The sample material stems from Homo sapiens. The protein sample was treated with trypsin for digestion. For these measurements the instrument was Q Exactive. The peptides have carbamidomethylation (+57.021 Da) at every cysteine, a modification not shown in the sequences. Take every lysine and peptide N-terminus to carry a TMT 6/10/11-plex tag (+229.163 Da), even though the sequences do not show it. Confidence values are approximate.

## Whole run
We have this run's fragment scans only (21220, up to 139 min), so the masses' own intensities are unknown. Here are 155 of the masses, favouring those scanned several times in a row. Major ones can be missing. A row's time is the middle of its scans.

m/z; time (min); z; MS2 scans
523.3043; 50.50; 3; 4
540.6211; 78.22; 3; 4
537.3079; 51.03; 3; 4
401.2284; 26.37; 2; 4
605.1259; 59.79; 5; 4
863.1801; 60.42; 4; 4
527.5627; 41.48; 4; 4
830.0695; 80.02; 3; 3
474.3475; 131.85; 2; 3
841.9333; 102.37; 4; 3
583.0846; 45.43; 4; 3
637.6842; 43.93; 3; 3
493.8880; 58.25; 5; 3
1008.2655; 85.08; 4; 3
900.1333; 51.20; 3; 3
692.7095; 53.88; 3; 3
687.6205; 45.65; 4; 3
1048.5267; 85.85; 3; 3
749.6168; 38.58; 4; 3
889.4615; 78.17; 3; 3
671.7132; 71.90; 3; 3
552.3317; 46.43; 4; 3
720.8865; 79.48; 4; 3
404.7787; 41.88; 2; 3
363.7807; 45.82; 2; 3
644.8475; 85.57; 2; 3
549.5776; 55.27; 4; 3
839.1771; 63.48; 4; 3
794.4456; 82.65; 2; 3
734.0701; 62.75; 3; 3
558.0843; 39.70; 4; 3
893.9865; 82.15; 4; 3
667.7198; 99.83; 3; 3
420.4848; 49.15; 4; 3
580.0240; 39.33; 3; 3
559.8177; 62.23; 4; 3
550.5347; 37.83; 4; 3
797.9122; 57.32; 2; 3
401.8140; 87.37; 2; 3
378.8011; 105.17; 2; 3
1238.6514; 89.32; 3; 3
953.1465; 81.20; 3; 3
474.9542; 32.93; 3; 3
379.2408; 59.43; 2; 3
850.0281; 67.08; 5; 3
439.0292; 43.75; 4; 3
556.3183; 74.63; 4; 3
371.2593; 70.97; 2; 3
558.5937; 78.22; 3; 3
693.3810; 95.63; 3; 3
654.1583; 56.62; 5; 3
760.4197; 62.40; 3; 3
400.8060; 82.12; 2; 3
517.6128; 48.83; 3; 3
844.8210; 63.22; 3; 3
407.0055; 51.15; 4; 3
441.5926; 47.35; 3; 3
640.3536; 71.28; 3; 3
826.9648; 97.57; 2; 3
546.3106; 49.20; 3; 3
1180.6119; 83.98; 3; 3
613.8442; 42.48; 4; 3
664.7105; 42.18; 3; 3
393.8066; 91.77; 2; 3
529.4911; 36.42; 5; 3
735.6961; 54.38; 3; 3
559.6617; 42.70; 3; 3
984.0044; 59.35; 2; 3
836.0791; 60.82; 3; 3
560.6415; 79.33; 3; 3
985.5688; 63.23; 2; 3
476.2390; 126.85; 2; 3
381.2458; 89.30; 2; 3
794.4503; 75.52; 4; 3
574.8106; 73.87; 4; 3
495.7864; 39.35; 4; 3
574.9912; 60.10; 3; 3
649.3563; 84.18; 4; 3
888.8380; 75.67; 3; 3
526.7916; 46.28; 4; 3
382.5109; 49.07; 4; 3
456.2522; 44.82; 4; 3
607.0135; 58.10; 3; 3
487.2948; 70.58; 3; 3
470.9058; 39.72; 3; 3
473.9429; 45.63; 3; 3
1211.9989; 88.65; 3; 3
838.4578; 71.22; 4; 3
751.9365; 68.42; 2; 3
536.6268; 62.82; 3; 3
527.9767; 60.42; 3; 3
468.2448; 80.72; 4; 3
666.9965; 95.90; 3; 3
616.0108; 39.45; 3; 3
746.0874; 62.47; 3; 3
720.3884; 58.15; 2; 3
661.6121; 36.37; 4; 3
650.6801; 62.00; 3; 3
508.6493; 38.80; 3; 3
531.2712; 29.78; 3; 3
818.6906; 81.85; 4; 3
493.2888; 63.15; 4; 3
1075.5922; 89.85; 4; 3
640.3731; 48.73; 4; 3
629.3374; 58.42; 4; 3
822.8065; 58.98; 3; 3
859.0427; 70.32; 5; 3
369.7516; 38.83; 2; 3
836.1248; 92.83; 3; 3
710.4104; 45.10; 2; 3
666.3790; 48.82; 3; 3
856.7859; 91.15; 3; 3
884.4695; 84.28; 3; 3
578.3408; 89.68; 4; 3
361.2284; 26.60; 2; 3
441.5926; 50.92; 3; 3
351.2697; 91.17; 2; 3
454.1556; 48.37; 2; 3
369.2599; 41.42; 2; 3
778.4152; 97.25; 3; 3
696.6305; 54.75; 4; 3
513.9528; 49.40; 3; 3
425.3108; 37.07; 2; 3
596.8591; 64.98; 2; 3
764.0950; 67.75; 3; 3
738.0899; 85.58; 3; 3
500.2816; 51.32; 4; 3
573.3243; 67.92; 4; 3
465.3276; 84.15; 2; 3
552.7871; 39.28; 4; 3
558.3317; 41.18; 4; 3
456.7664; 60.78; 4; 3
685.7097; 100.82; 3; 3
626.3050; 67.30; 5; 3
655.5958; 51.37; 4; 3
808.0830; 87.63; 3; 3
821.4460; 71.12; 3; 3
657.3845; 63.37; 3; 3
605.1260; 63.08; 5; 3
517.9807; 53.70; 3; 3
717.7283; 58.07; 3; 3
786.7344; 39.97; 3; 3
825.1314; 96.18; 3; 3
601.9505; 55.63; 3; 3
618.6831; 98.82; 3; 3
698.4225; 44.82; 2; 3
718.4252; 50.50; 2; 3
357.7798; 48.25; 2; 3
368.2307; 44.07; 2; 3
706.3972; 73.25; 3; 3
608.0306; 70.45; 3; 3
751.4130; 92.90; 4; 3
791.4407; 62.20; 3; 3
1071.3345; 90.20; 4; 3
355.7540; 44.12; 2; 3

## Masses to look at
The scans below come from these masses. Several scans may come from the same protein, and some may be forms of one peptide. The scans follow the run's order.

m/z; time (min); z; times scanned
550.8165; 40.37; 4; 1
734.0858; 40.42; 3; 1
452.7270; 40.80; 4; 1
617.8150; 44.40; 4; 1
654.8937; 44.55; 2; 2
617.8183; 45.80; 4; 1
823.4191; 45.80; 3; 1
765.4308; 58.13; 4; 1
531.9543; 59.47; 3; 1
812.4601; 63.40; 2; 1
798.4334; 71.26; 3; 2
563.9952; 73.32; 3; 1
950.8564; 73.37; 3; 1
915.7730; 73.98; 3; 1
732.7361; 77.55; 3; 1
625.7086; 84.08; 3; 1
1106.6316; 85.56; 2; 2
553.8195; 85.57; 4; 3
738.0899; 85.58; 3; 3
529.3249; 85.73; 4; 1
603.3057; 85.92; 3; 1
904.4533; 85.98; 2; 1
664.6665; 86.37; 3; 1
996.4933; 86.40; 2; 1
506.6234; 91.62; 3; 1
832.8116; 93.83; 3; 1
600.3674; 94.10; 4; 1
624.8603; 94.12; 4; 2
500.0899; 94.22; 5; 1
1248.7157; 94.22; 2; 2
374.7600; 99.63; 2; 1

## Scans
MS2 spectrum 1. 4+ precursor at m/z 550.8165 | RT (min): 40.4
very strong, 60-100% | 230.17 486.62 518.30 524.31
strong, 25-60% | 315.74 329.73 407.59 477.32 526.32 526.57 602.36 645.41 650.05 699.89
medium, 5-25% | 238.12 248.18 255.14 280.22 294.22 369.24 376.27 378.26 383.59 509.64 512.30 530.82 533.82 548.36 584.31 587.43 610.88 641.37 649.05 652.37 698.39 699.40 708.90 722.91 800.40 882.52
First choice: KAPPPRDPGT(ph)PATK, 99%
From: Ubiquitin carboxyl-terminal hydrolase 42 (USP42, Q9H9J4)
Explained peaks: 230.17 (intact tag), 294.22 (b1(2+)), 329.73 (b2(2+)), 369.24 (b6(3+)), 376.27 (y1), 378.26 (b3(2+)), 407.59 (b7(3+)), 477.32 (y2), 526.32 (p-H3PO4(4+)), 526.57 (p-H3PO4(4+)+i), 548.36 (y3), 587.43 (b1), 602.36 (b7-NH3(2+)), 610.88 (b7(2+)), 645.41 (y4), 722.91 (y12-H3PO4(2+)), 882.52 (y7-H3PO4)

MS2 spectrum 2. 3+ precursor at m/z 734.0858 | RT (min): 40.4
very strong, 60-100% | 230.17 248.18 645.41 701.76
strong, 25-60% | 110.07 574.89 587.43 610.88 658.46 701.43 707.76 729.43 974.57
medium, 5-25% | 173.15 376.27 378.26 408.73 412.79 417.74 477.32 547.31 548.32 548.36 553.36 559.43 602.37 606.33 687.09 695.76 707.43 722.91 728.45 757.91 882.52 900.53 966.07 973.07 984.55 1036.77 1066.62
The same neutral mass as scan 1, at another charge and at about the same time. Recurring here: scan 1's b1, b3(2+), b7(2+), y1, y2, y3 and y4.
First choice: KAPPPRDPGT(ph)PATK, 99%
From: Ubiquitin carboxyl-terminal hydrolase 42 (USP42, Q9H9J4)
Explained peaks: 230.17 (intact tag), 376.27 (y1), 378.26 (b3(2+)), 477.32 (y2), 548.36 (y3), 553.36 (b6(2+)), 559.43 (a1), 587.43 (b1), 602.37 (b7-NH3(2+)), 610.88 (b7(2+)), 645.41 (y4), 658.46 (b2), 701.43 (p-H3PO4(3+)), 701.76 (p-H3PO4(3+)+i), 722.91 (y12-H3PO4(2+)), 728.45 (y5-H3PO4), 729.43 (b10-H3PO4(2+)), 882.52 (y7-H3PO4)

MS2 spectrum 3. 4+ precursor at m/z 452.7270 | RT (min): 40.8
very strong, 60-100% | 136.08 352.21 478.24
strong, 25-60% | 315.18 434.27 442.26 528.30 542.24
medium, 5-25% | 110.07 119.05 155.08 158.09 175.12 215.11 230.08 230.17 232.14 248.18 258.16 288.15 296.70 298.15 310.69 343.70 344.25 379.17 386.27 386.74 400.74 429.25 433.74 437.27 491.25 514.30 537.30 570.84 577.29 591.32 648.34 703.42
First choice: RPHT(ph)PTPGIYM(ox)GR, 99%
From: Transformer-2 protein homolog beta (TRA2B, P62995)
Explained peaks: 110.07 (immonium H), 136.08 (immonium Y), 155.08 (internal PG), 158.09 (y1-NH3), 175.12 (y1), 215.11 (y2-NH3), 230.17 (intact tag), 232.14 (y2), 310.69 (b3(2+)), 315.18 (y3-CH4SO), 352.21 (b4-H3PO4(2+)), 379.17 (y3), 386.27 (b1), 400.74 (b5-H3PO4(2+)), 478.24 (y4-CH4SO), 491.25 (b6-H2O(2+)), 528.30 (b8-H3PO4(2+)), 542.24 (y4), 577.29 (b8(2+)), 591.32 (y5-CH4SO), 648.34 (y6-CH4SO), 703.42 (b4-H3PO4)

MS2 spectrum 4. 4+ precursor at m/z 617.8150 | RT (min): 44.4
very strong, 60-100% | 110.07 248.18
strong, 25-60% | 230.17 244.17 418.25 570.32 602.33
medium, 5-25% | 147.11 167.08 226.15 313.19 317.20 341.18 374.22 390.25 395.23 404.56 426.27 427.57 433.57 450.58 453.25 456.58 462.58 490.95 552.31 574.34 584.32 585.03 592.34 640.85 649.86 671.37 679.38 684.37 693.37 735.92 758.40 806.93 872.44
First choice: STPSHGSVSSLNSTGSLS(ph)PK, 30%; or STPSHGS(ph)VSSLNSTGSLSPK, 10%
Localization is not certain.
From: Epidermal growth factor receptor substrate 15-like 1 (EPS15L1, Q9UBC2), if the peptide is right
Explained peaks (first sequence): 110.07 (immonium H), 230.17 (intact tag), 317.20 (b1), 390.25 (a2), 418.25 (b2), 574.34 (a4), 584.32 (b4-H2O), 602.33 (b4)

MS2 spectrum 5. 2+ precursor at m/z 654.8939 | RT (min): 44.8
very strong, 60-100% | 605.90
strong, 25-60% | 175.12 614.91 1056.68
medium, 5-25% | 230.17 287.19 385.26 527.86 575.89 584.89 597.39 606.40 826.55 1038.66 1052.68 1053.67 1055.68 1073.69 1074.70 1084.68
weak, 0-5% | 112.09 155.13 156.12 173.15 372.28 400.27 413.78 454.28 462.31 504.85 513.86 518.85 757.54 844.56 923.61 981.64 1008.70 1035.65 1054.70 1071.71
First choice: GIKS(ph)PIR, 99%
From: SMC5-SMC6 complex localization factor protein 2 (SLF2, Q8IX21)
Explained peaks: 112.09 (immonium R-NH3), 175.12 (y1), 230.17 (intact tag), 287.19 (b1), 372.28 (a2), 385.26 (y3), 400.27 (b2), 413.78 (b4-H3PO4(2+)), 454.28 (y4-H3PO4), 462.31 (b5-H3PO4(2+)), 518.85 (b6-H3PO4(2+)), 605.90 (p-H3PO4(2+)), 757.54 (b3), 826.55 (b4-H3PO4), 923.61 (b5-H3PO4)

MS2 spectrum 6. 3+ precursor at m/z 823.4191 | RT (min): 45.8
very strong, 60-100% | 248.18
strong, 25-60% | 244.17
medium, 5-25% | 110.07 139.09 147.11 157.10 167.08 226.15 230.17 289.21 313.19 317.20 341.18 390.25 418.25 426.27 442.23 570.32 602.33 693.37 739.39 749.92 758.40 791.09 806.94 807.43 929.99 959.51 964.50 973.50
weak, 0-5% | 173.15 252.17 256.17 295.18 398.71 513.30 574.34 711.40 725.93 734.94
First choice: STPSHGSVSSLNSTGSLS(ph)PK, 45%; or STPSHGSVSSLNSTGS(ph)LSPK, 10%; or STPSHGSVSSLNS(ph)TGSLSPK, 10%; or STPSHGSVSSLNST(ph)GSLSPK, 10%
Localization is not certain.
From: Epidermal growth factor receptor substrate 15-like 1 (EPS15L1, Q9UBC2), if the peptide is right
Explained peaks (first sequence): 110.07 (immonium H), 230.17 (intact tag), 289.21 (a1), 317.20 (b1), 390.25 (a2), 398.71 (b6(2+)), 418.25 (b2), 442.23 (b7(2+)), 574.34 (a4), 602.33 (b4), 711.40 (a5), 739.39 (b5), 964.50 (b8-H2O)

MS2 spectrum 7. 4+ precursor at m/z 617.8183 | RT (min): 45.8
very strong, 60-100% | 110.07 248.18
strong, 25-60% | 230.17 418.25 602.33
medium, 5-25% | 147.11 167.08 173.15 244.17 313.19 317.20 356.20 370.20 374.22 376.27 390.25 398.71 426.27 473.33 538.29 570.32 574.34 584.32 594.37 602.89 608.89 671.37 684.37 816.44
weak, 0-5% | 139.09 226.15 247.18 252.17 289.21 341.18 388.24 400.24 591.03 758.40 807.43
First choice: STPSHGS(ph)VSSLNSTGSLSPK, 20%; or STPSHGSVS(ph)SLNSTGSLSPK, 15%; or STPSHGSVSS(ph)LNSTGSLSPK, 15%; or STPSHGSVSSLNS(ph)TGSLSPK, 15%
Localization is not certain.
From: Epidermal growth factor receptor substrate 15-like 1 (EPS15L1, Q9UBC2), if the peptide is right
Explained peaks (first sequence): 110.07 (immonium H), 230.17 (intact tag), 289.21 (a1), 317.20 (b1), 370.20 (b5(2+)), 376.27 (y1), 390.25 (a2), 398.71 (b6(2+)), 400.24 (b2-H2O), 418.25 (b2), 473.33 (y2), 574.34 (a4), 584.32 (b4-H2O), 602.33 (b4), 816.44 (y15-H3PO4(2+))

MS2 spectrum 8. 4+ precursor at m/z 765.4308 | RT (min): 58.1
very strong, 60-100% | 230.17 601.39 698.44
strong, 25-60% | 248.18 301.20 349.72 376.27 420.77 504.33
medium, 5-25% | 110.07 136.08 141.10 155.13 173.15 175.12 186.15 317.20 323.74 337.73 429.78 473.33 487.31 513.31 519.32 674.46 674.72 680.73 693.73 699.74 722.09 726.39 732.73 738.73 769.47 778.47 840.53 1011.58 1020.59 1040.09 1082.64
First choice: SKPS(ph)PQKDQALGDGIAPPQK, 99%
From: Ubiquitin carboxyl-terminal hydrolase 42 (USP42, Q9H9J4)
Explained peaks: 230.17 (intact tag), 301.20 (y3(2+)), 317.20 (b1), 337.73 (b2(2+)), 349.72 (y4(2+)), 376.27 (y1), 420.77 (b4-H3PO4(2+)), 487.31 (y2-NH3), 504.33 (y2), 601.39 (y3), 674.46 (b2), 698.44 (y4), 726.39 (b14(3+)), 769.47 (y5), 840.53 (b4-H3PO4), 1011.58 (b13-H3PO4(2+)), 1040.09 (b14-H3PO4(2+))

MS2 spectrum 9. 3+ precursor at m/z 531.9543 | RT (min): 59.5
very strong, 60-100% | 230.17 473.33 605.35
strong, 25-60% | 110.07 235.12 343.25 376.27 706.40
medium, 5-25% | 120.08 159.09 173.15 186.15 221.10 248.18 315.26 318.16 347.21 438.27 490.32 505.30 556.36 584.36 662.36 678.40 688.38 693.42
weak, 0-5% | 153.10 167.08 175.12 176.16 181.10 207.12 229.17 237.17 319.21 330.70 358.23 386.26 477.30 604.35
First choice: LFDTPHT(ph)PK, 99%
From: Wee1-like protein kinase (WEE1, P30291)
Explained peaks: 110.07 (immonium H), 120.08 (immonium F), 207.12 (internal PH-CO), 230.17 (intact tag), 235.12 (internal PH), 237.17 (y2(2+)), 315.26 (a1), 343.25 (b1), 347.21 (y4-H3PO4(2+)), 376.27 (y1), 473.33 (y2), 490.32 (b2), 556.36 (y3-H3PO4), 605.35 (b3), 678.40 (a4), 688.38 (b4-H2O), 693.42 (y4-H3PO4), 706.40 (b4)

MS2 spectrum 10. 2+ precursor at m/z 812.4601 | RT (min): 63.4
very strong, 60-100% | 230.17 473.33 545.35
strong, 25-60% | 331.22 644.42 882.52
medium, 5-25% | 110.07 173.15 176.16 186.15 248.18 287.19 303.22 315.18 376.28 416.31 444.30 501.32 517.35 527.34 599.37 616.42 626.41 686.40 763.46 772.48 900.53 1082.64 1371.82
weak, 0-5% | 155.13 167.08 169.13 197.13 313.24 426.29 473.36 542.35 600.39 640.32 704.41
First choice: TITVPVSGS(ph)PK, 99%
From: BRCA2-interacting transcriptional repressor EMSY (EMSY, Q7Z589)
Explained peaks: 169.13 (internal VP-CO), 197.13 (internal VP), 230.17 (intact tag), 303.22 (a1), 331.22 (b1), 376.28 (y1), 416.31 (a2), 426.29 (b2-H2O), 444.30 (b2), 473.33 (y2), 517.35 (a3), 527.34 (b3-H2O), 542.35 (y3-H3PO4), 545.35 (b3), 599.37 (y4-H3PO4), 616.42 (a4), 626.41 (b4-H2O), 640.32 (y3), 644.42 (b4), 686.40 (y5-H3PO4), 763.46 (p-H3PO4(2+)), 882.52 (y7-H3PO4), 1082.64 (y9-H3PO4)

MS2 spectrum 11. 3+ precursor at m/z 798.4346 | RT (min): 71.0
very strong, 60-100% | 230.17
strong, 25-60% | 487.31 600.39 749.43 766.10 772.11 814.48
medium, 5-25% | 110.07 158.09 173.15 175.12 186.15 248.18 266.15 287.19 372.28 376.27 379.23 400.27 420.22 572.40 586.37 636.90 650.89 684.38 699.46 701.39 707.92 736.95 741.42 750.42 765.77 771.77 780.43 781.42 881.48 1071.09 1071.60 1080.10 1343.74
First choice: GLSLVDKENT(ph)PPALSGTR, 99%
From: Ribonucleoside-diphosphate reductase subunit M2 (RRM2, P31350)
Explained peaks: 158.09 (y1-NH3), 175.12 (y1), 230.17 (intact tag), 266.15 (internal PPA), 287.19 (b1), 372.28 (a2), 379.23 (internal PPAL), 400.27 (b2), 420.22 (y4), 487.31 (b3), 572.40 (a4), 586.37 (b7(2+)), 600.39 (b4), 650.89 (b8(2+)), 699.46 (b5), 701.39 (y7), 707.92 (b9(2+)), 741.42 (y12-H3PO4(2+)), 749.43 (b10-H3PO4(2+)), 765.77 (p-H3PO4(3+)), 766.10 (p-H3PO4(3+)+i), 780.43 (y8-H2O), 781.42 (y8-NH3), 814.48 (b6), 881.48 (y9-H3PO4)

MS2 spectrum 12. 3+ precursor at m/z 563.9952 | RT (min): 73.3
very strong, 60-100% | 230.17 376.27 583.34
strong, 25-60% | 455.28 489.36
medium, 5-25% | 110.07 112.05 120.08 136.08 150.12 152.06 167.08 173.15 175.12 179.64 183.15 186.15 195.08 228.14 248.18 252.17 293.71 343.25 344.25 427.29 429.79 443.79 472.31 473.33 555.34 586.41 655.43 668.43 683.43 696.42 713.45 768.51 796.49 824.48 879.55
First choice: PQQLQLS(ph)PLK, 99%
From: Ribonucleoside-diphosphate reductase subunit M2 (RRM2, P31350)
Explained peaks: 230.17 (intact tag), 293.71 (y3(2+)), 376.27 (y1), 427.29 (a2), 455.28 (b2), 489.36 (y2), 555.34 (a3), 583.34 (b3), 586.41 (y3), 655.43 (y4-H3PO4), 668.43 (a4), 696.42 (b4), 768.51 (y5-H3PO4), 796.49 (a5), 824.48 (b5)

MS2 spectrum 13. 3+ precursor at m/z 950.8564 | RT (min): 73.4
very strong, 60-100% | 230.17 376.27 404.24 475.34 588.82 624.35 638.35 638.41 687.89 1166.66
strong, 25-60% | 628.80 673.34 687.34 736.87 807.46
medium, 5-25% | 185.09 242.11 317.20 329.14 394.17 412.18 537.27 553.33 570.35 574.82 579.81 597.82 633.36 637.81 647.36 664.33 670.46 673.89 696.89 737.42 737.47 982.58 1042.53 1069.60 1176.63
First choice: SPRPAS(ph)PASNVVVLPSGSTVYVK, 99%
From: BRCA2-interacting transcriptional repressor EMSY (EMSY, Q7Z589)
Explained peaks: 185.09 (internal PS), 230.17 (intact tag), 242.11 (internal PSG), 317.20 (b1), 329.14 (internal PSGS), 376.27 (y1), 404.24 (b6-H3PO4(2+)), 475.34 (y2), 537.27 (b8(2+)), 553.33 (b3-NH3), 570.35 (b3), 574.82 (y9-H2O(2+)), 588.82 (b10-H3PO4(2+)), 628.80 (b10-H2O(2+)), 637.81 (b10(2+)), 638.35 (b11-H3PO4(2+)), 638.41 (y3), 687.34 (b11(2+)), 687.89 (b12-H3PO4(2+)), 736.87 (b12(2+)), 737.42 (b13-H3PO4(2+)), 737.47 (y4), 807.46 (b6-H3PO4), 982.58 (y7), 1069.60 (y8), 1166.66 (y9), 1176.63 (b10-H3PO4)

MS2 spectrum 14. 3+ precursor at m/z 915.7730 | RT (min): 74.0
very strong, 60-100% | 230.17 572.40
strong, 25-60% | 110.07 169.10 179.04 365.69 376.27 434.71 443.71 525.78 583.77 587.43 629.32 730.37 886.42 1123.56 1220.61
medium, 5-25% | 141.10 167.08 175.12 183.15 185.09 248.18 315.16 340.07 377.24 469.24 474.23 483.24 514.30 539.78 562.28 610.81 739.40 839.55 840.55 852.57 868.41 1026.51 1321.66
First choice: FHDTSS(ph)PLMVTPPSAEAHWAVR, 85%; or FHDTS(ph)SPLMVTPPSAEAHWAVR, 15%
Localization is not certain.
From: Epidermal growth factor receptor substrate 15-like 1 (EPS15L1, Q9UBC2)
Explained peaks (first sequence): 110.07 (immonium H), 167.08 (internal PS-H2O), 175.12 (y1), 185.09 (internal PS), 230.17 (intact tag), 315.16 (b3(2+)), 365.69 (b4(2+)), 377.24 (b1), 443.71 (b6-H3PO4(2+)), 514.30 (b2), 562.28 (y10(2+)), 610.81 (y11(2+)), 629.32 (b3), 730.37 (b4), 739.40 (y6), 886.42 (b6-H3PO4), 1026.51 (y9), 1123.56 (y10), 1220.61 (y11), 1321.66 (y12)

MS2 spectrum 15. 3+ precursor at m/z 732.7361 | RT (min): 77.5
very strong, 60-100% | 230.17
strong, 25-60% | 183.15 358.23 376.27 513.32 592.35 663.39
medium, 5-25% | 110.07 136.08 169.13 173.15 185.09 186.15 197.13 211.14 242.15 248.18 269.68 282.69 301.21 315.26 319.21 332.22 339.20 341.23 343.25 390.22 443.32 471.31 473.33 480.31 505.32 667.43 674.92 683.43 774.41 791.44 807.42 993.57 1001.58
First choice: LTS(ph)PVTSISPIQASEK, 85%; or LT(ph)SPVTSISPIQASEK, 10%
Localization is not certain.
From: BRCA2-interacting transcriptional repressor EMSY (EMSY, Q7Z589)
Explained peaks (first sequence): 230.17 (intact tag), 315.26 (a1), 339.20 (internal PIQ), 343.25 (b1), 376.27 (y1), 505.32 (y2), 513.32 (b3-H3PO4), 592.35 (y3), 663.39 (y4), 774.41 (y5-NH3), 791.44 (y5), 807.42 (b5), 1001.58 (y7)

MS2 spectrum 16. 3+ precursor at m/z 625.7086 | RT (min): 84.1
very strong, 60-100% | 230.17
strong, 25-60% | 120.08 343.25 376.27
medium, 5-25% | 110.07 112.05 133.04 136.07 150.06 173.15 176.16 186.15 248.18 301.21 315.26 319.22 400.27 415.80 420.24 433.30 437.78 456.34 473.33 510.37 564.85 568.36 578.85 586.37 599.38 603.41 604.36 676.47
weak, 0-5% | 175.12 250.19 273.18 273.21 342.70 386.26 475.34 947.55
First choice: ILFFNT(ph)PKK, 99%
From: 26S proteasome non-ATPase regulatory subunit 8 (PSMD8, P48556)
Explained peaks: 120.08 (immonium F), 230.17 (intact tag), 315.26 (a1), 343.25 (b1), 376.27 (y1), 415.80 (y3(2+)), 456.34 (b2), 603.41 (b3), 947.55 (b6-H3PO4)

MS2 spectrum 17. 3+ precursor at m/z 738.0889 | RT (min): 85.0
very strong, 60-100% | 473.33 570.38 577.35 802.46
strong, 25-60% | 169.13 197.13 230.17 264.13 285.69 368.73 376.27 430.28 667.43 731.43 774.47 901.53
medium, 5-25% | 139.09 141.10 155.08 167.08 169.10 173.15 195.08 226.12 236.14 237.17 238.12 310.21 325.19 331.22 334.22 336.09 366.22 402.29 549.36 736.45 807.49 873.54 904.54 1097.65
First choice: TVFPGAVPVLPAS(ph)PPPK, 99%
From: Epidermal growth factor receptor substrate 15-like 1 (EPS15L1, Q9UBC2)
Explained peaks: 141.10 (internal PA-CO), 155.08 (internal PG), 169.10 (internal PA), 169.13 (internal VP-CO), 197.13 (internal VP), 226.12 (internal PGA), 230.17 (intact tag), 237.17 (y2(2+)), 285.69 (y3(2+)), 310.21 (internal PVL), 325.19 (internal PGAV), 331.22 (b1), 334.22 (y4(2+)), 336.09 (internal PAS(ph)), 368.73 (y5-H3PO4(2+)), 376.27 (y1), 402.29 (a2), 430.28 (b2), 473.33 (y2), 549.36 (a3), 570.38 (y3), 577.35 (b3), 667.43 (y4), 731.43 (b5), 736.45 (y5-H3PO4), 774.47 (a6), 802.46 (b6), 807.49 (y6-H3PO4), 873.54 (a7), 901.53 (b7), 904.54 (y7-H3PO4), 1097.65 (b9)

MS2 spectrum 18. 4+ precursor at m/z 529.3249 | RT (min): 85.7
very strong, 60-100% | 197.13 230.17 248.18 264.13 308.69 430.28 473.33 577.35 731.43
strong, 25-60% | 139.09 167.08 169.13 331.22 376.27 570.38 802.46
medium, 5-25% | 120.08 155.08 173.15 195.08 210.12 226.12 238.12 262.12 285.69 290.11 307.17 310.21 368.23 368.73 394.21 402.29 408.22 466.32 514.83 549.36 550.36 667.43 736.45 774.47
Compared with scan 17, the neutral mass is about 97.97 Da lighter. Recurring here: that scan's b3, b5, b6, y1, y2, y3, y3(2+) and y4.
First choice: TVFPGAVPVLPAS(-h2o)PPPK, 90%
From: Epidermal growth factor receptor substrate 15-like 1 (EPS15L1, Q9UBC2)
Explained peaks: 120.08 (immonium F), 139.09 (internal S(-h2o)P-CO), 155.08 (internal PG), 167.08 (internal S(-h2o)P), 169.13 (internal VP-CO), 197.13 (internal VP), 226.12 (internal PGA), 230.17 (intact tag), 238.12 (internal PAS(-h2o)), 264.13 (internal S(-h2o)PP), 285.69 (y3(2+)), 310.21 (internal PVL), 331.22 (b1), 368.73 (y5(2+)), 376.27 (y1), 402.29 (a2), 430.28 (b2), 473.33 (y2), 549.36 (a3), 570.38 (y3), 577.35 (b3), 667.43 (y4), 731.43 (b5), 736.45 (y5), 774.47 (a6), 802.46 (b6)

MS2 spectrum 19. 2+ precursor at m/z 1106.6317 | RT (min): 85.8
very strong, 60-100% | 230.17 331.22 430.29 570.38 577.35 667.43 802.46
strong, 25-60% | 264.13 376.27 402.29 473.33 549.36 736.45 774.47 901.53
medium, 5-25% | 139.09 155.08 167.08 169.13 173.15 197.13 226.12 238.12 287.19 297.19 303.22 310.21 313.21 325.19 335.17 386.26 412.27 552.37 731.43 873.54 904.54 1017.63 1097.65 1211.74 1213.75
Same neutral mass as scan 17, in a different charge state. Shared peaks include that scan's b5, b6, b7, b9, y1, y2, y3 and y4.
First choice: TVFPGAVPVLPAS(ph)PPPK, 99%
From: Epidermal growth factor receptor substrate 15-like 1 (EPS15L1, Q9UBC2)
Explained peaks: 155.08 (internal PG), 169.13 (internal VP-CO), 197.13 (internal VP), 226.12 (internal PGA), 230.17 (intact tag), 303.22 (a1), 310.21 (internal PVL), 325.19 (internal PGAV), 331.22 (b1), 376.27 (y1), 402.29 (a2), 412.27 (b2-H2O), 430.29 (b2), 473.33 (y2), 549.36 (a3), 552.37 (y3-H2O), 570.38 (y3), 577.35 (b3), 667.43 (y4), 731.43 (b5), 736.45 (y5-H3PO4), 774.47 (a6), 802.46 (b6), 873.54 (a7), 901.53 (b7), 904.54 (y7-H3PO4), 1017.63 (y8-H3PO4), 1097.65 (b9), 1213.75 (y10-H3PO4)

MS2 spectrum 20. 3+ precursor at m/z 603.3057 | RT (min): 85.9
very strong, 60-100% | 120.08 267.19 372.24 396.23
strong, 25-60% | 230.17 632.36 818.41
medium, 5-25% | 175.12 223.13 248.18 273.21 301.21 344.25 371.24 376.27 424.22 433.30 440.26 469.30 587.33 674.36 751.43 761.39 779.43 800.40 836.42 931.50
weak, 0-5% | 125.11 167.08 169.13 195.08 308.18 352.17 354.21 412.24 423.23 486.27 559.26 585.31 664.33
First choice: AAPYFLGSSFS(ph)PVR, 98%
From: Wee1-like protein kinase (WEE1, P30291)
Explained peaks: 120.08 (immonium F), 175.12 (y1), 230.17 (intact tag), 273.21 (a1), 301.21 (b1), 344.25 (a2), 354.21 (y3-NH3), 371.24 (y3), 372.24 (b2), 424.22 (internal YFL), 440.26 (y4-H3PO4), 469.30 (b3), 587.33 (y5-H3PO4), 632.36 (b4), 674.36 (y6-H3PO4), 751.43 (a5), 761.39 (y7-H3PO4), 779.43 (b5), 818.41 (y8-H3PO4), 931.50 (y9-H3PO4)

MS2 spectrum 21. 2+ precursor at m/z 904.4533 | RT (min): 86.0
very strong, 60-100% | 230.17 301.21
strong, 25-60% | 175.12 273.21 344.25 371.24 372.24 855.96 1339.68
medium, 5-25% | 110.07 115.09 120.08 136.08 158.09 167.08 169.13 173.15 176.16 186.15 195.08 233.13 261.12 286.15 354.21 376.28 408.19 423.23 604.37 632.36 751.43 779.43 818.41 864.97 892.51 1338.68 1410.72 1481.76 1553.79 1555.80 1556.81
The same neutral mass as scan 20, at another charge and at about the same time. Recurring here: that scan's b1, b2, b4, b5, y1 and y3.
First choice: AAPYFLGSSFS(ph)PVR, 75%; or AAPYFLGS(ph)SFSPVR, 10%; or AAPYFLGSS(ph)FSPVR, 10%
Localization is not certain.
From: Wee1-like protein kinase (WEE1, P30291)
Explained peaks (first sequence): 120.08 (immonium F), 136.08 (immonium Y), 158.09 (y1-NH3), 175.12 (y1), 230.17 (intact tag), 233.13 (internal PY-CO), 261.12 (internal PY), 273.21 (a1), 301.21 (b1), 344.25 (a2), 354.21 (y3-NH3), 371.24 (y3), 372.24 (b2), 408.19 (internal PYF), 604.37 (a4), 632.36 (b4), 751.43 (a5), 779.43 (b5), 818.41 (y8-H3PO4), 892.51 (b6), 1338.68 (y12-H3PO4), 1339.68 (b11-H3PO4)

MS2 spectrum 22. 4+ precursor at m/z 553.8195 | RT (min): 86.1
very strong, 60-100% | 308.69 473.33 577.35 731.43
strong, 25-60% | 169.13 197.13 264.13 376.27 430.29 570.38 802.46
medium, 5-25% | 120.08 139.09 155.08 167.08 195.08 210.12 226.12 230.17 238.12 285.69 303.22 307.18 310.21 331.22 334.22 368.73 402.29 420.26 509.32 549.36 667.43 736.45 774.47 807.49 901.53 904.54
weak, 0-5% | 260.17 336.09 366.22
Same neutral mass as scan 19, at another charge and at about the same time. The peaks in common include that scan's b3, b5, b6, b7, y1, y2, y3 and y4.
First choice: TVFPGAVPVLPAS(ph)PPPK, 99%
From: Epidermal growth factor receptor substrate 15-like 1 (EPS15L1, Q9UBC2)
Explained peaks: 120.08 (immonium F), 155.08 (internal PG), 169.13 (internal VP-CO), 197.13 (internal VP), 226.12 (internal PGA), 230.17 (intact tag), 285.69 (y3(2+)), 303.22 (a1), 310.21 (internal PVL), 331.22 (b1), 334.22 (y4(2+)), 336.09 (internal PAS(ph)), 368.73 (y5-H3PO4(2+)), 376.27 (y1), 402.29 (a2), 430.29 (b2), 473.33 (y2), 509.32 (y8-H3PO4(2+)), 549.36 (a3), 570.38 (y3), 577.35 (b3), 667.43 (y4), 731.43 (b5), 736.45 (y5-H3PO4), 774.47 (a6), 802.46 (b6), 807.49 (y6-H3PO4), 901.53 (b7), 904.54 (y7-H3PO4)

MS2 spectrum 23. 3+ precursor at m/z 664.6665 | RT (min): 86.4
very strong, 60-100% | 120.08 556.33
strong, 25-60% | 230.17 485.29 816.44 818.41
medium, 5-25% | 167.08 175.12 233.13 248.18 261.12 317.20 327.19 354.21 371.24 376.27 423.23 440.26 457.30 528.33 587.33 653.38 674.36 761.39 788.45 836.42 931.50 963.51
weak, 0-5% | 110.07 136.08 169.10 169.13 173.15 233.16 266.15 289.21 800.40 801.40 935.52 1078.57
Compared with scan 20, this peptide measures about 184.08 Da heavier. Recurring here: scan 20's y1 and y3. Shifted by that mass: that scan's b1 to 485.29 (b3 here), b2 to 556.33 (b4 here), b3 to 653.38 (b5 here), b4 to 816.44 (b6 here), b5 to 963.51 (b7 here).
First choice: SPAAPYFLGSSFS(ph)PVR, 98%
From: Wee1-like protein kinase (WEE1, P30291)
Explained peaks: 120.08 (immonium F), 136.08 (immonium Y), 169.10 (internal PA), 175.12 (y1), 230.17 (intact tag), 233.13 (internal PY-CO), 261.12 (internal PY), 289.21 (a1), 317.20 (b1), 354.21 (y3-NH3), 371.24 (y3), 440.26 (y4-H3PO4), 457.30 (a3), 485.29 (b3), 528.33 (a4), 556.33 (b4), 587.33 (y5-H3PO4), 653.38 (b5), 674.36 (y6-H3PO4), 761.39 (y7-H3PO4), 788.45 (a6), 816.44 (b6), 818.41 (y8-H3PO4), 931.50 (y9-H3PO4), 935.52 (a7), 963.51 (b7), 1078.57 (y10-H3PO4)

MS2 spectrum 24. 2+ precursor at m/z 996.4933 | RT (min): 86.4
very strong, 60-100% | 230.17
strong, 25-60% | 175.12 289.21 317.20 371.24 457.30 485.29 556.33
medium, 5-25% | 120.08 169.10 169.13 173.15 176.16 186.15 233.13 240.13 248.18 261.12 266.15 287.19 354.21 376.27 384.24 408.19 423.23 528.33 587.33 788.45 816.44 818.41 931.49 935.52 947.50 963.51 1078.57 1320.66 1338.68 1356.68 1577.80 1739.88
The same neutral mass as scan 23, in a different charge state and at about the same time. Shared peaks include that scan's b1, b3, b4, b6, b7, y1 and y3.
First choice: SPAAPYFLGSSFS(ph)PVR, 90%
From: Wee1-like protein kinase (WEE1, P30291)
Explained peaks: 120.08 (immonium F), 169.10 (internal PA), 175.12 (y1), 230.17 (intact tag), 233.13 (internal PY-CO), 240.13 (internal PAA), 261.12 (internal PY), 289.21 (a1), 317.20 (b1), 354.21 (y3-NH3), 371.24 (y3), 408.19 (internal PYF), 457.30 (a3), 485.29 (b3), 528.33 (a4), 556.33 (b4), 587.33 (y5-H3PO4), 788.45 (a6), 816.44 (b6), 818.41 (y8-H3PO4), 931.49 (y9-H3PO4), 935.52 (a7), 947.50 (p-H3PO4(2+)), 963.51 (b7), 1078.57 (y10-H3PO4), 1338.68 (y12-H3PO4), 1577.80 (y15-H3PO4)

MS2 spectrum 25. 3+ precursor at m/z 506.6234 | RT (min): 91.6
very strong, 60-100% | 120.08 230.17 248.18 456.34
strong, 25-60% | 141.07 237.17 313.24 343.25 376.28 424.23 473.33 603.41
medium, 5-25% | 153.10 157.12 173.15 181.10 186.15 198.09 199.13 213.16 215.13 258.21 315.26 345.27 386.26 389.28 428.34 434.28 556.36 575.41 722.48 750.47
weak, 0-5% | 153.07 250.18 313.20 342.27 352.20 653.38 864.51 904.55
Compared with scan 16, this peptide measures about 357.26 Da lighter. The peaks in common include that scan's b1, b2, b3 and y1. Shifted by that mass, divided by the ion's charge: that scan's y3(2+) to 237.17 (y2(2+) here).
First choice: ILFFNT(ph)PK, 99%
From: 26S proteasome non-ATPase regulatory subunit 8 (PSMD8, P48556)
Explained peaks: 120.08 (immonium F), 230.17 (intact tag), 237.17 (y2(2+)), 315.26 (a1), 343.25 (b1), 376.28 (y1), 428.34 (a2), 456.34 (b2), 473.33 (y2), 556.36 (y3-H3PO4), 575.41 (a3), 603.41 (b3), 722.48 (a4), 750.47 (b4), 864.51 (b5)

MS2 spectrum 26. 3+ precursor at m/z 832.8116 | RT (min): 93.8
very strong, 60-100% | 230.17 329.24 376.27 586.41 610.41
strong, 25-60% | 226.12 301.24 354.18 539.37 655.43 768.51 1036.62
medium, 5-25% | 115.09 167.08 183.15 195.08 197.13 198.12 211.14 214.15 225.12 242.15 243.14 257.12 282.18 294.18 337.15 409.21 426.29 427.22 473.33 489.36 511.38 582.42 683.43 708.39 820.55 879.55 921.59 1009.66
Against scan 12, this peptide measures about 806.45 Da heavier. The peaks in common include that scan's y1, y2 and y3.
First choice: VPLAPITDPQQLQLS(ph)PLK, 99%
From: Ribonucleoside-diphosphate reductase subunit M2 (RRM2, P31350)
Explained peaks: 183.15 (internal PL-CO), 198.12 (internal PQ-CO), 211.14 (internal PL), 214.15 (internal QL-CO), 226.12 (internal PQ), 230.17 (intact tag), 242.15 (internal QL), 257.12 (internal QQ), 282.18 (internal PLA), 301.24 (a1), 329.24 (b1), 354.18 (internal PQQ), 376.27 (y1), 426.29 (b2), 427.22 (internal PITD), 489.36 (y2), 511.38 (a3), 539.37 (b3), 582.42 (a4), 586.41 (y3), 610.41 (b4), 655.43 (y4-H3PO4), 768.51 (y5-H3PO4), 820.55 (b6), 921.59 (b7), 1009.66 (y7-H3PO4), 1036.62 (b8)

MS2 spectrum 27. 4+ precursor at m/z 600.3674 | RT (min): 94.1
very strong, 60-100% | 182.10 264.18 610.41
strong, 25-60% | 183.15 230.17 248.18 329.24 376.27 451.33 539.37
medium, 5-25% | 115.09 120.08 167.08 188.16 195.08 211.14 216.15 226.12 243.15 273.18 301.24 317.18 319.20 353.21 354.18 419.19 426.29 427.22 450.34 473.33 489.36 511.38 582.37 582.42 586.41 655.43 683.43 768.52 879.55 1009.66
Relative to scan 26, the neutral mass is about 97.97 Da lighter. The peaks in common include that scan's b1, b2, b3, b4, y1, y2 and y3.
First choice: VPLAPITDPQQLQLS(-h2o)PLK, 90%
From: Ribonucleoside-diphosphate reductase subunit M2 (RRM2, P31350)
Explained peaks: 230.17 (intact tag), 301.24 (a1), 329.24 (b1), 354.18 (internal PQQ), 376.27 (y1), 426.29 (b2), 427.22 (internal PITD), 489.36 (y2), 511.38 (a3), 539.37 (b3), 582.42 (a4), 586.41 (y3), 610.41 (b4), 655.43 (y4), 768.52 (y5), 879.55 (y6-NH3), 1009.66 (y7)

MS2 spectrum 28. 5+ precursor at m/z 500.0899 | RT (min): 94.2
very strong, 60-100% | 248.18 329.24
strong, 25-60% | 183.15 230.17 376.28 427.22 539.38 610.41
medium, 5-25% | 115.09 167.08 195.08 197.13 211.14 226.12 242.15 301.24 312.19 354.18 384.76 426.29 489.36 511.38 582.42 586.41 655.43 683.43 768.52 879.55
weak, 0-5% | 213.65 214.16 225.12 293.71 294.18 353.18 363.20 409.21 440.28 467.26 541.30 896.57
Same neutral mass as scan 26, in a different charge state and at about the same time. The peaks in common include scan 26's b1, b2, b3, b4, y1, y2 and y3.
First choice: VPLAPITDPQQLQLS(ph)PLK, 99%
From: Ribonucleoside-diphosphate reductase subunit M2 (RRM2, P31350)
Explained peaks: 183.15 (internal PL-CO), 211.14 (internal PL), 214.16 (internal QL-CO), 226.12 (internal PQ), 230.17 (intact tag), 242.15 (internal QL), 293.71 (y3(2+)), 294.18 (internal PIT-H2O), 301.24 (a1), 312.19 (internal PIT), 329.24 (b1), 354.18 (internal PQQ), 376.28 (y1), 384.76 (y5-H3PO4(2+)), 426.29 (b2), 427.22 (internal PITD), 467.26 (internal PQQL), 489.36 (y2), 511.38 (a3), 539.38 (b3), 582.42 (a4), 586.41 (y3), 610.41 (b4), 655.43 (y4-H3PO4), 768.52 (y5-H3PO4), 896.57 (y6-H3PO4)

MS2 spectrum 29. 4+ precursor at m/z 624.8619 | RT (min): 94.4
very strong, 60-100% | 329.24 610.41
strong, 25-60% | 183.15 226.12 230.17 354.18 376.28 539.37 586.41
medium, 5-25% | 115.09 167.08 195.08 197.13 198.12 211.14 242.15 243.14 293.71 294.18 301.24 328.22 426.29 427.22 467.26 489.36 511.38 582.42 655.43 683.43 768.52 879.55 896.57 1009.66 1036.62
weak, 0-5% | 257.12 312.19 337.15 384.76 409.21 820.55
Same neutral mass as scan 28, at another charge and at about the same time. The peaks in common include scan 28's b1, b2, b3, b4, y1, y2, y3 and y3(2+).
First choice: VPLAPITDPQQLQLS(ph)PLK, 99%
From: Ribonucleoside-diphosphate reductase subunit M2 (RRM2, P31350)
Explained peaks: 183.15 (internal PL-CO), 198.12 (internal PQ-CO), 211.14 (internal PL), 226.12 (internal PQ), 230.17 (intact tag), 242.15 (internal QL), 257.12 (internal QQ), 293.71 (y3(2+)), 294.18 (internal PIT-H2O), 301.24 (a1), 312.19 (internal PIT), 328.22 (y4-H3PO4(2+)), 329.24 (b1), 354.18 (internal PQQ), 376.28 (y1), 384.76 (y5-H3PO4(2+)), 426.29 (b2), 427.22 (internal PITD), 467.26 (internal PQQL), 489.36 (y2), 511.38 (a3), 539.37 (b3), 582.42 (a4), 586.41 (y3), 610.41 (b4), 655.43 (y4-H3PO4), 768.52 (y5-H3PO4), 820.55 (b6), 896.57 (y6-H3PO4), 1009.66 (y7-H3PO4), 1036.62 (b8)

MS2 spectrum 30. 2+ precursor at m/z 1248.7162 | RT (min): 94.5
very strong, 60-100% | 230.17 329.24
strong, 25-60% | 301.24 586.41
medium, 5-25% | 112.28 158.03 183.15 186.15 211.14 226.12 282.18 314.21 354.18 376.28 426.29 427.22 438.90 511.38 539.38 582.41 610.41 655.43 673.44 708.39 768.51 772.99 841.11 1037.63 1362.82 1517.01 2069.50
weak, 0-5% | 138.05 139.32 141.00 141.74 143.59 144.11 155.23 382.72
Same neutral mass as scan 29, at another charge and at about the same time. Shared peaks include that scan's b1, b2, b3, b4, y1 and y3.
First choice: VPLAPITDPQQLQLS(ph)PLK, 95%
From: Ribonucleoside-diphosphate reductase subunit M2 (RRM2, P31350)
Explained peaks: 183.15 (internal PL-CO), 211.14 (internal PL), 226.12 (internal PQ), 230.17 (intact tag), 282.18 (internal PLA), 301.24 (a1), 329.24 (b1), 354.18 (internal PQQ), 376.28 (y1), 426.29 (b2), 427.22 (internal PITD), 511.38 (a3), 539.38 (b3), 582.41 (a4), 586.41 (y3), 610.41 (b4), 655.43 (y4-H3PO4), 768.51 (y5-H3PO4), 1362.82 (y10-H3PO4)

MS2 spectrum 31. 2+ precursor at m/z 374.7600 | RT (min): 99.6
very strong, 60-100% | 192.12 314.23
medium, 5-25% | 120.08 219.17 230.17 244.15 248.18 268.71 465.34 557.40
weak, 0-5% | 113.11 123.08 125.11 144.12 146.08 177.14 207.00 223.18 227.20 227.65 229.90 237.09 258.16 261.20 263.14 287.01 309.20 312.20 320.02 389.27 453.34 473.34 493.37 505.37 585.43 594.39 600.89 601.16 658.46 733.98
First choice: none found

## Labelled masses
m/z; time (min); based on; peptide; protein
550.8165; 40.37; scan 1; KAPPPRDPGT(ph)PATK; USP42
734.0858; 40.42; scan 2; KAPPPRDPGT(ph)PATK; USP42
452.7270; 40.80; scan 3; RPHT(ph)PTPGIYM(ox)GR; TRA2B
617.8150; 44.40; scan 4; STPSHGSVSSLNSTGSLS(ph)PK (only a guess); EPS15L1, if the peptide is right
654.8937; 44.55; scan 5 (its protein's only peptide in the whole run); GIKS(ph)PIR; SLF2 (rests on one peptide)
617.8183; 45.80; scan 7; STPSHGS(ph)VSSLNSTGSLSPK (only a guess); EPS15L1, if the peptide is right
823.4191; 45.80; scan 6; STPSHGSVSSLNSTGSLS(ph)PK (only a guess); EPS15L1, if the peptide is right
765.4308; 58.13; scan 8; SKPS(ph)PQKDQALGDGIAPPQK; USP42
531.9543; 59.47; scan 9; LFDTPHT(ph)PK; WEE1
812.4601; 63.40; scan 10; TITVPVSGS(ph)PK; EMSY
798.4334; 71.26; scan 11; GLSLVDKENT(ph)PPALSGTR; RRM2
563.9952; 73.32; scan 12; PQQLQLS(ph)PLK; RRM2
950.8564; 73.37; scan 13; SPRPAS(ph)PASNVVVLPSGSTVYVK; EMSY
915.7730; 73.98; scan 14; FHDTSS(ph)PLMVTPPSAEAHWAVR (site uncertain); EPS15L1
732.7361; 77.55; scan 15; LTS(ph)PVTSISPIQASEK (site uncertain); EMSY
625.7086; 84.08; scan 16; ILFFNT(ph)PKK; PSMD8
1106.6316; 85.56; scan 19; TVFPGAVPVLPAS(ph)PPPK; EPS15L1
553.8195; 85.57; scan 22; TVFPGAVPVLPAS(ph)PPPK; EPS15L1
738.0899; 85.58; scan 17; TVFPGAVPVLPAS(ph)PPPK; EPS15L1
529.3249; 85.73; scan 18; TVFPGAVPVLPAS(-h2o)PPPK; EPS15L1
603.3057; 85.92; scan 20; AAPYFLGSSFS(ph)PVR; WEE1
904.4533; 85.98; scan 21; AAPYFLGSSFS(ph)PVR (site uncertain); WEE1
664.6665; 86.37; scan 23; SPAAPYFLGSSFS(ph)PVR; WEE1
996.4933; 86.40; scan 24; SPAAPYFLGSSFS(ph)PVR; WEE1
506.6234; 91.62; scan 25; ILFFNT(ph)PK; PSMD8
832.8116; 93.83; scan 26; VPLAPITDPQQLQLS(ph)PLK; RRM2
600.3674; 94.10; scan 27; VPLAPITDPQQLQLS(-h2o)PLK; RRM2
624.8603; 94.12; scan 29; VPLAPITDPQQLQLS(ph)PLK; RRM2
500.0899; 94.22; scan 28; VPLAPITDPQQLQLS(ph)PLK; RRM2
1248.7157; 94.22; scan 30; VPLAPITDPQQLQLS(ph)PLK; RRM2
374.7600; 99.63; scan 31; unassigned; -

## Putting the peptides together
- Scans 1, 2 and 8: 2 peptides of Ubiquitin carboxyl-terminal hydrolase 42 (USP42, Q9H9J4). These scans cover residues 72-91 and 774-787 of its 1324 residues.
- Scans 9, 20, 21, 23 and 24: 3 peptides of Wee1-like protein kinase (WEE1, P30291). These scans cover residues 127-142 and 184-192 of its 646 residues.
- Scans 10, 13 and 15: 3 peptides of BRCA2-interacting transcriptional repressor EMSY (EMSY, Q7Z589). These scans cover residues 168-190, 230-240 and 1128-1143 of its 1322 residues.
- Scans 11, 12, 26, 27, 28, 29 and 30: 3 peptides of Ribonucleoside-diphosphate reductase subunit M2 (RRM2, P31350). These scans cover residues 6-41 of its 389 residues.
- Scans 14, 17, 18, 19 and 22: 2 peptides of Epidermal growth factor receptor substrate 15-like 1 (EPS15L1, Q9UBC2). These scans cover residues 103-124 and 217-233 of its 864 residues. Scans 4, 6 and 7 may belong here too.
- Scans 16 and 25: 2 peptides of 26S proteasome non-ATPase regulatory subunit 8 (PSMD8, P48556). These scans cover residues 290-298 of its 350 residues.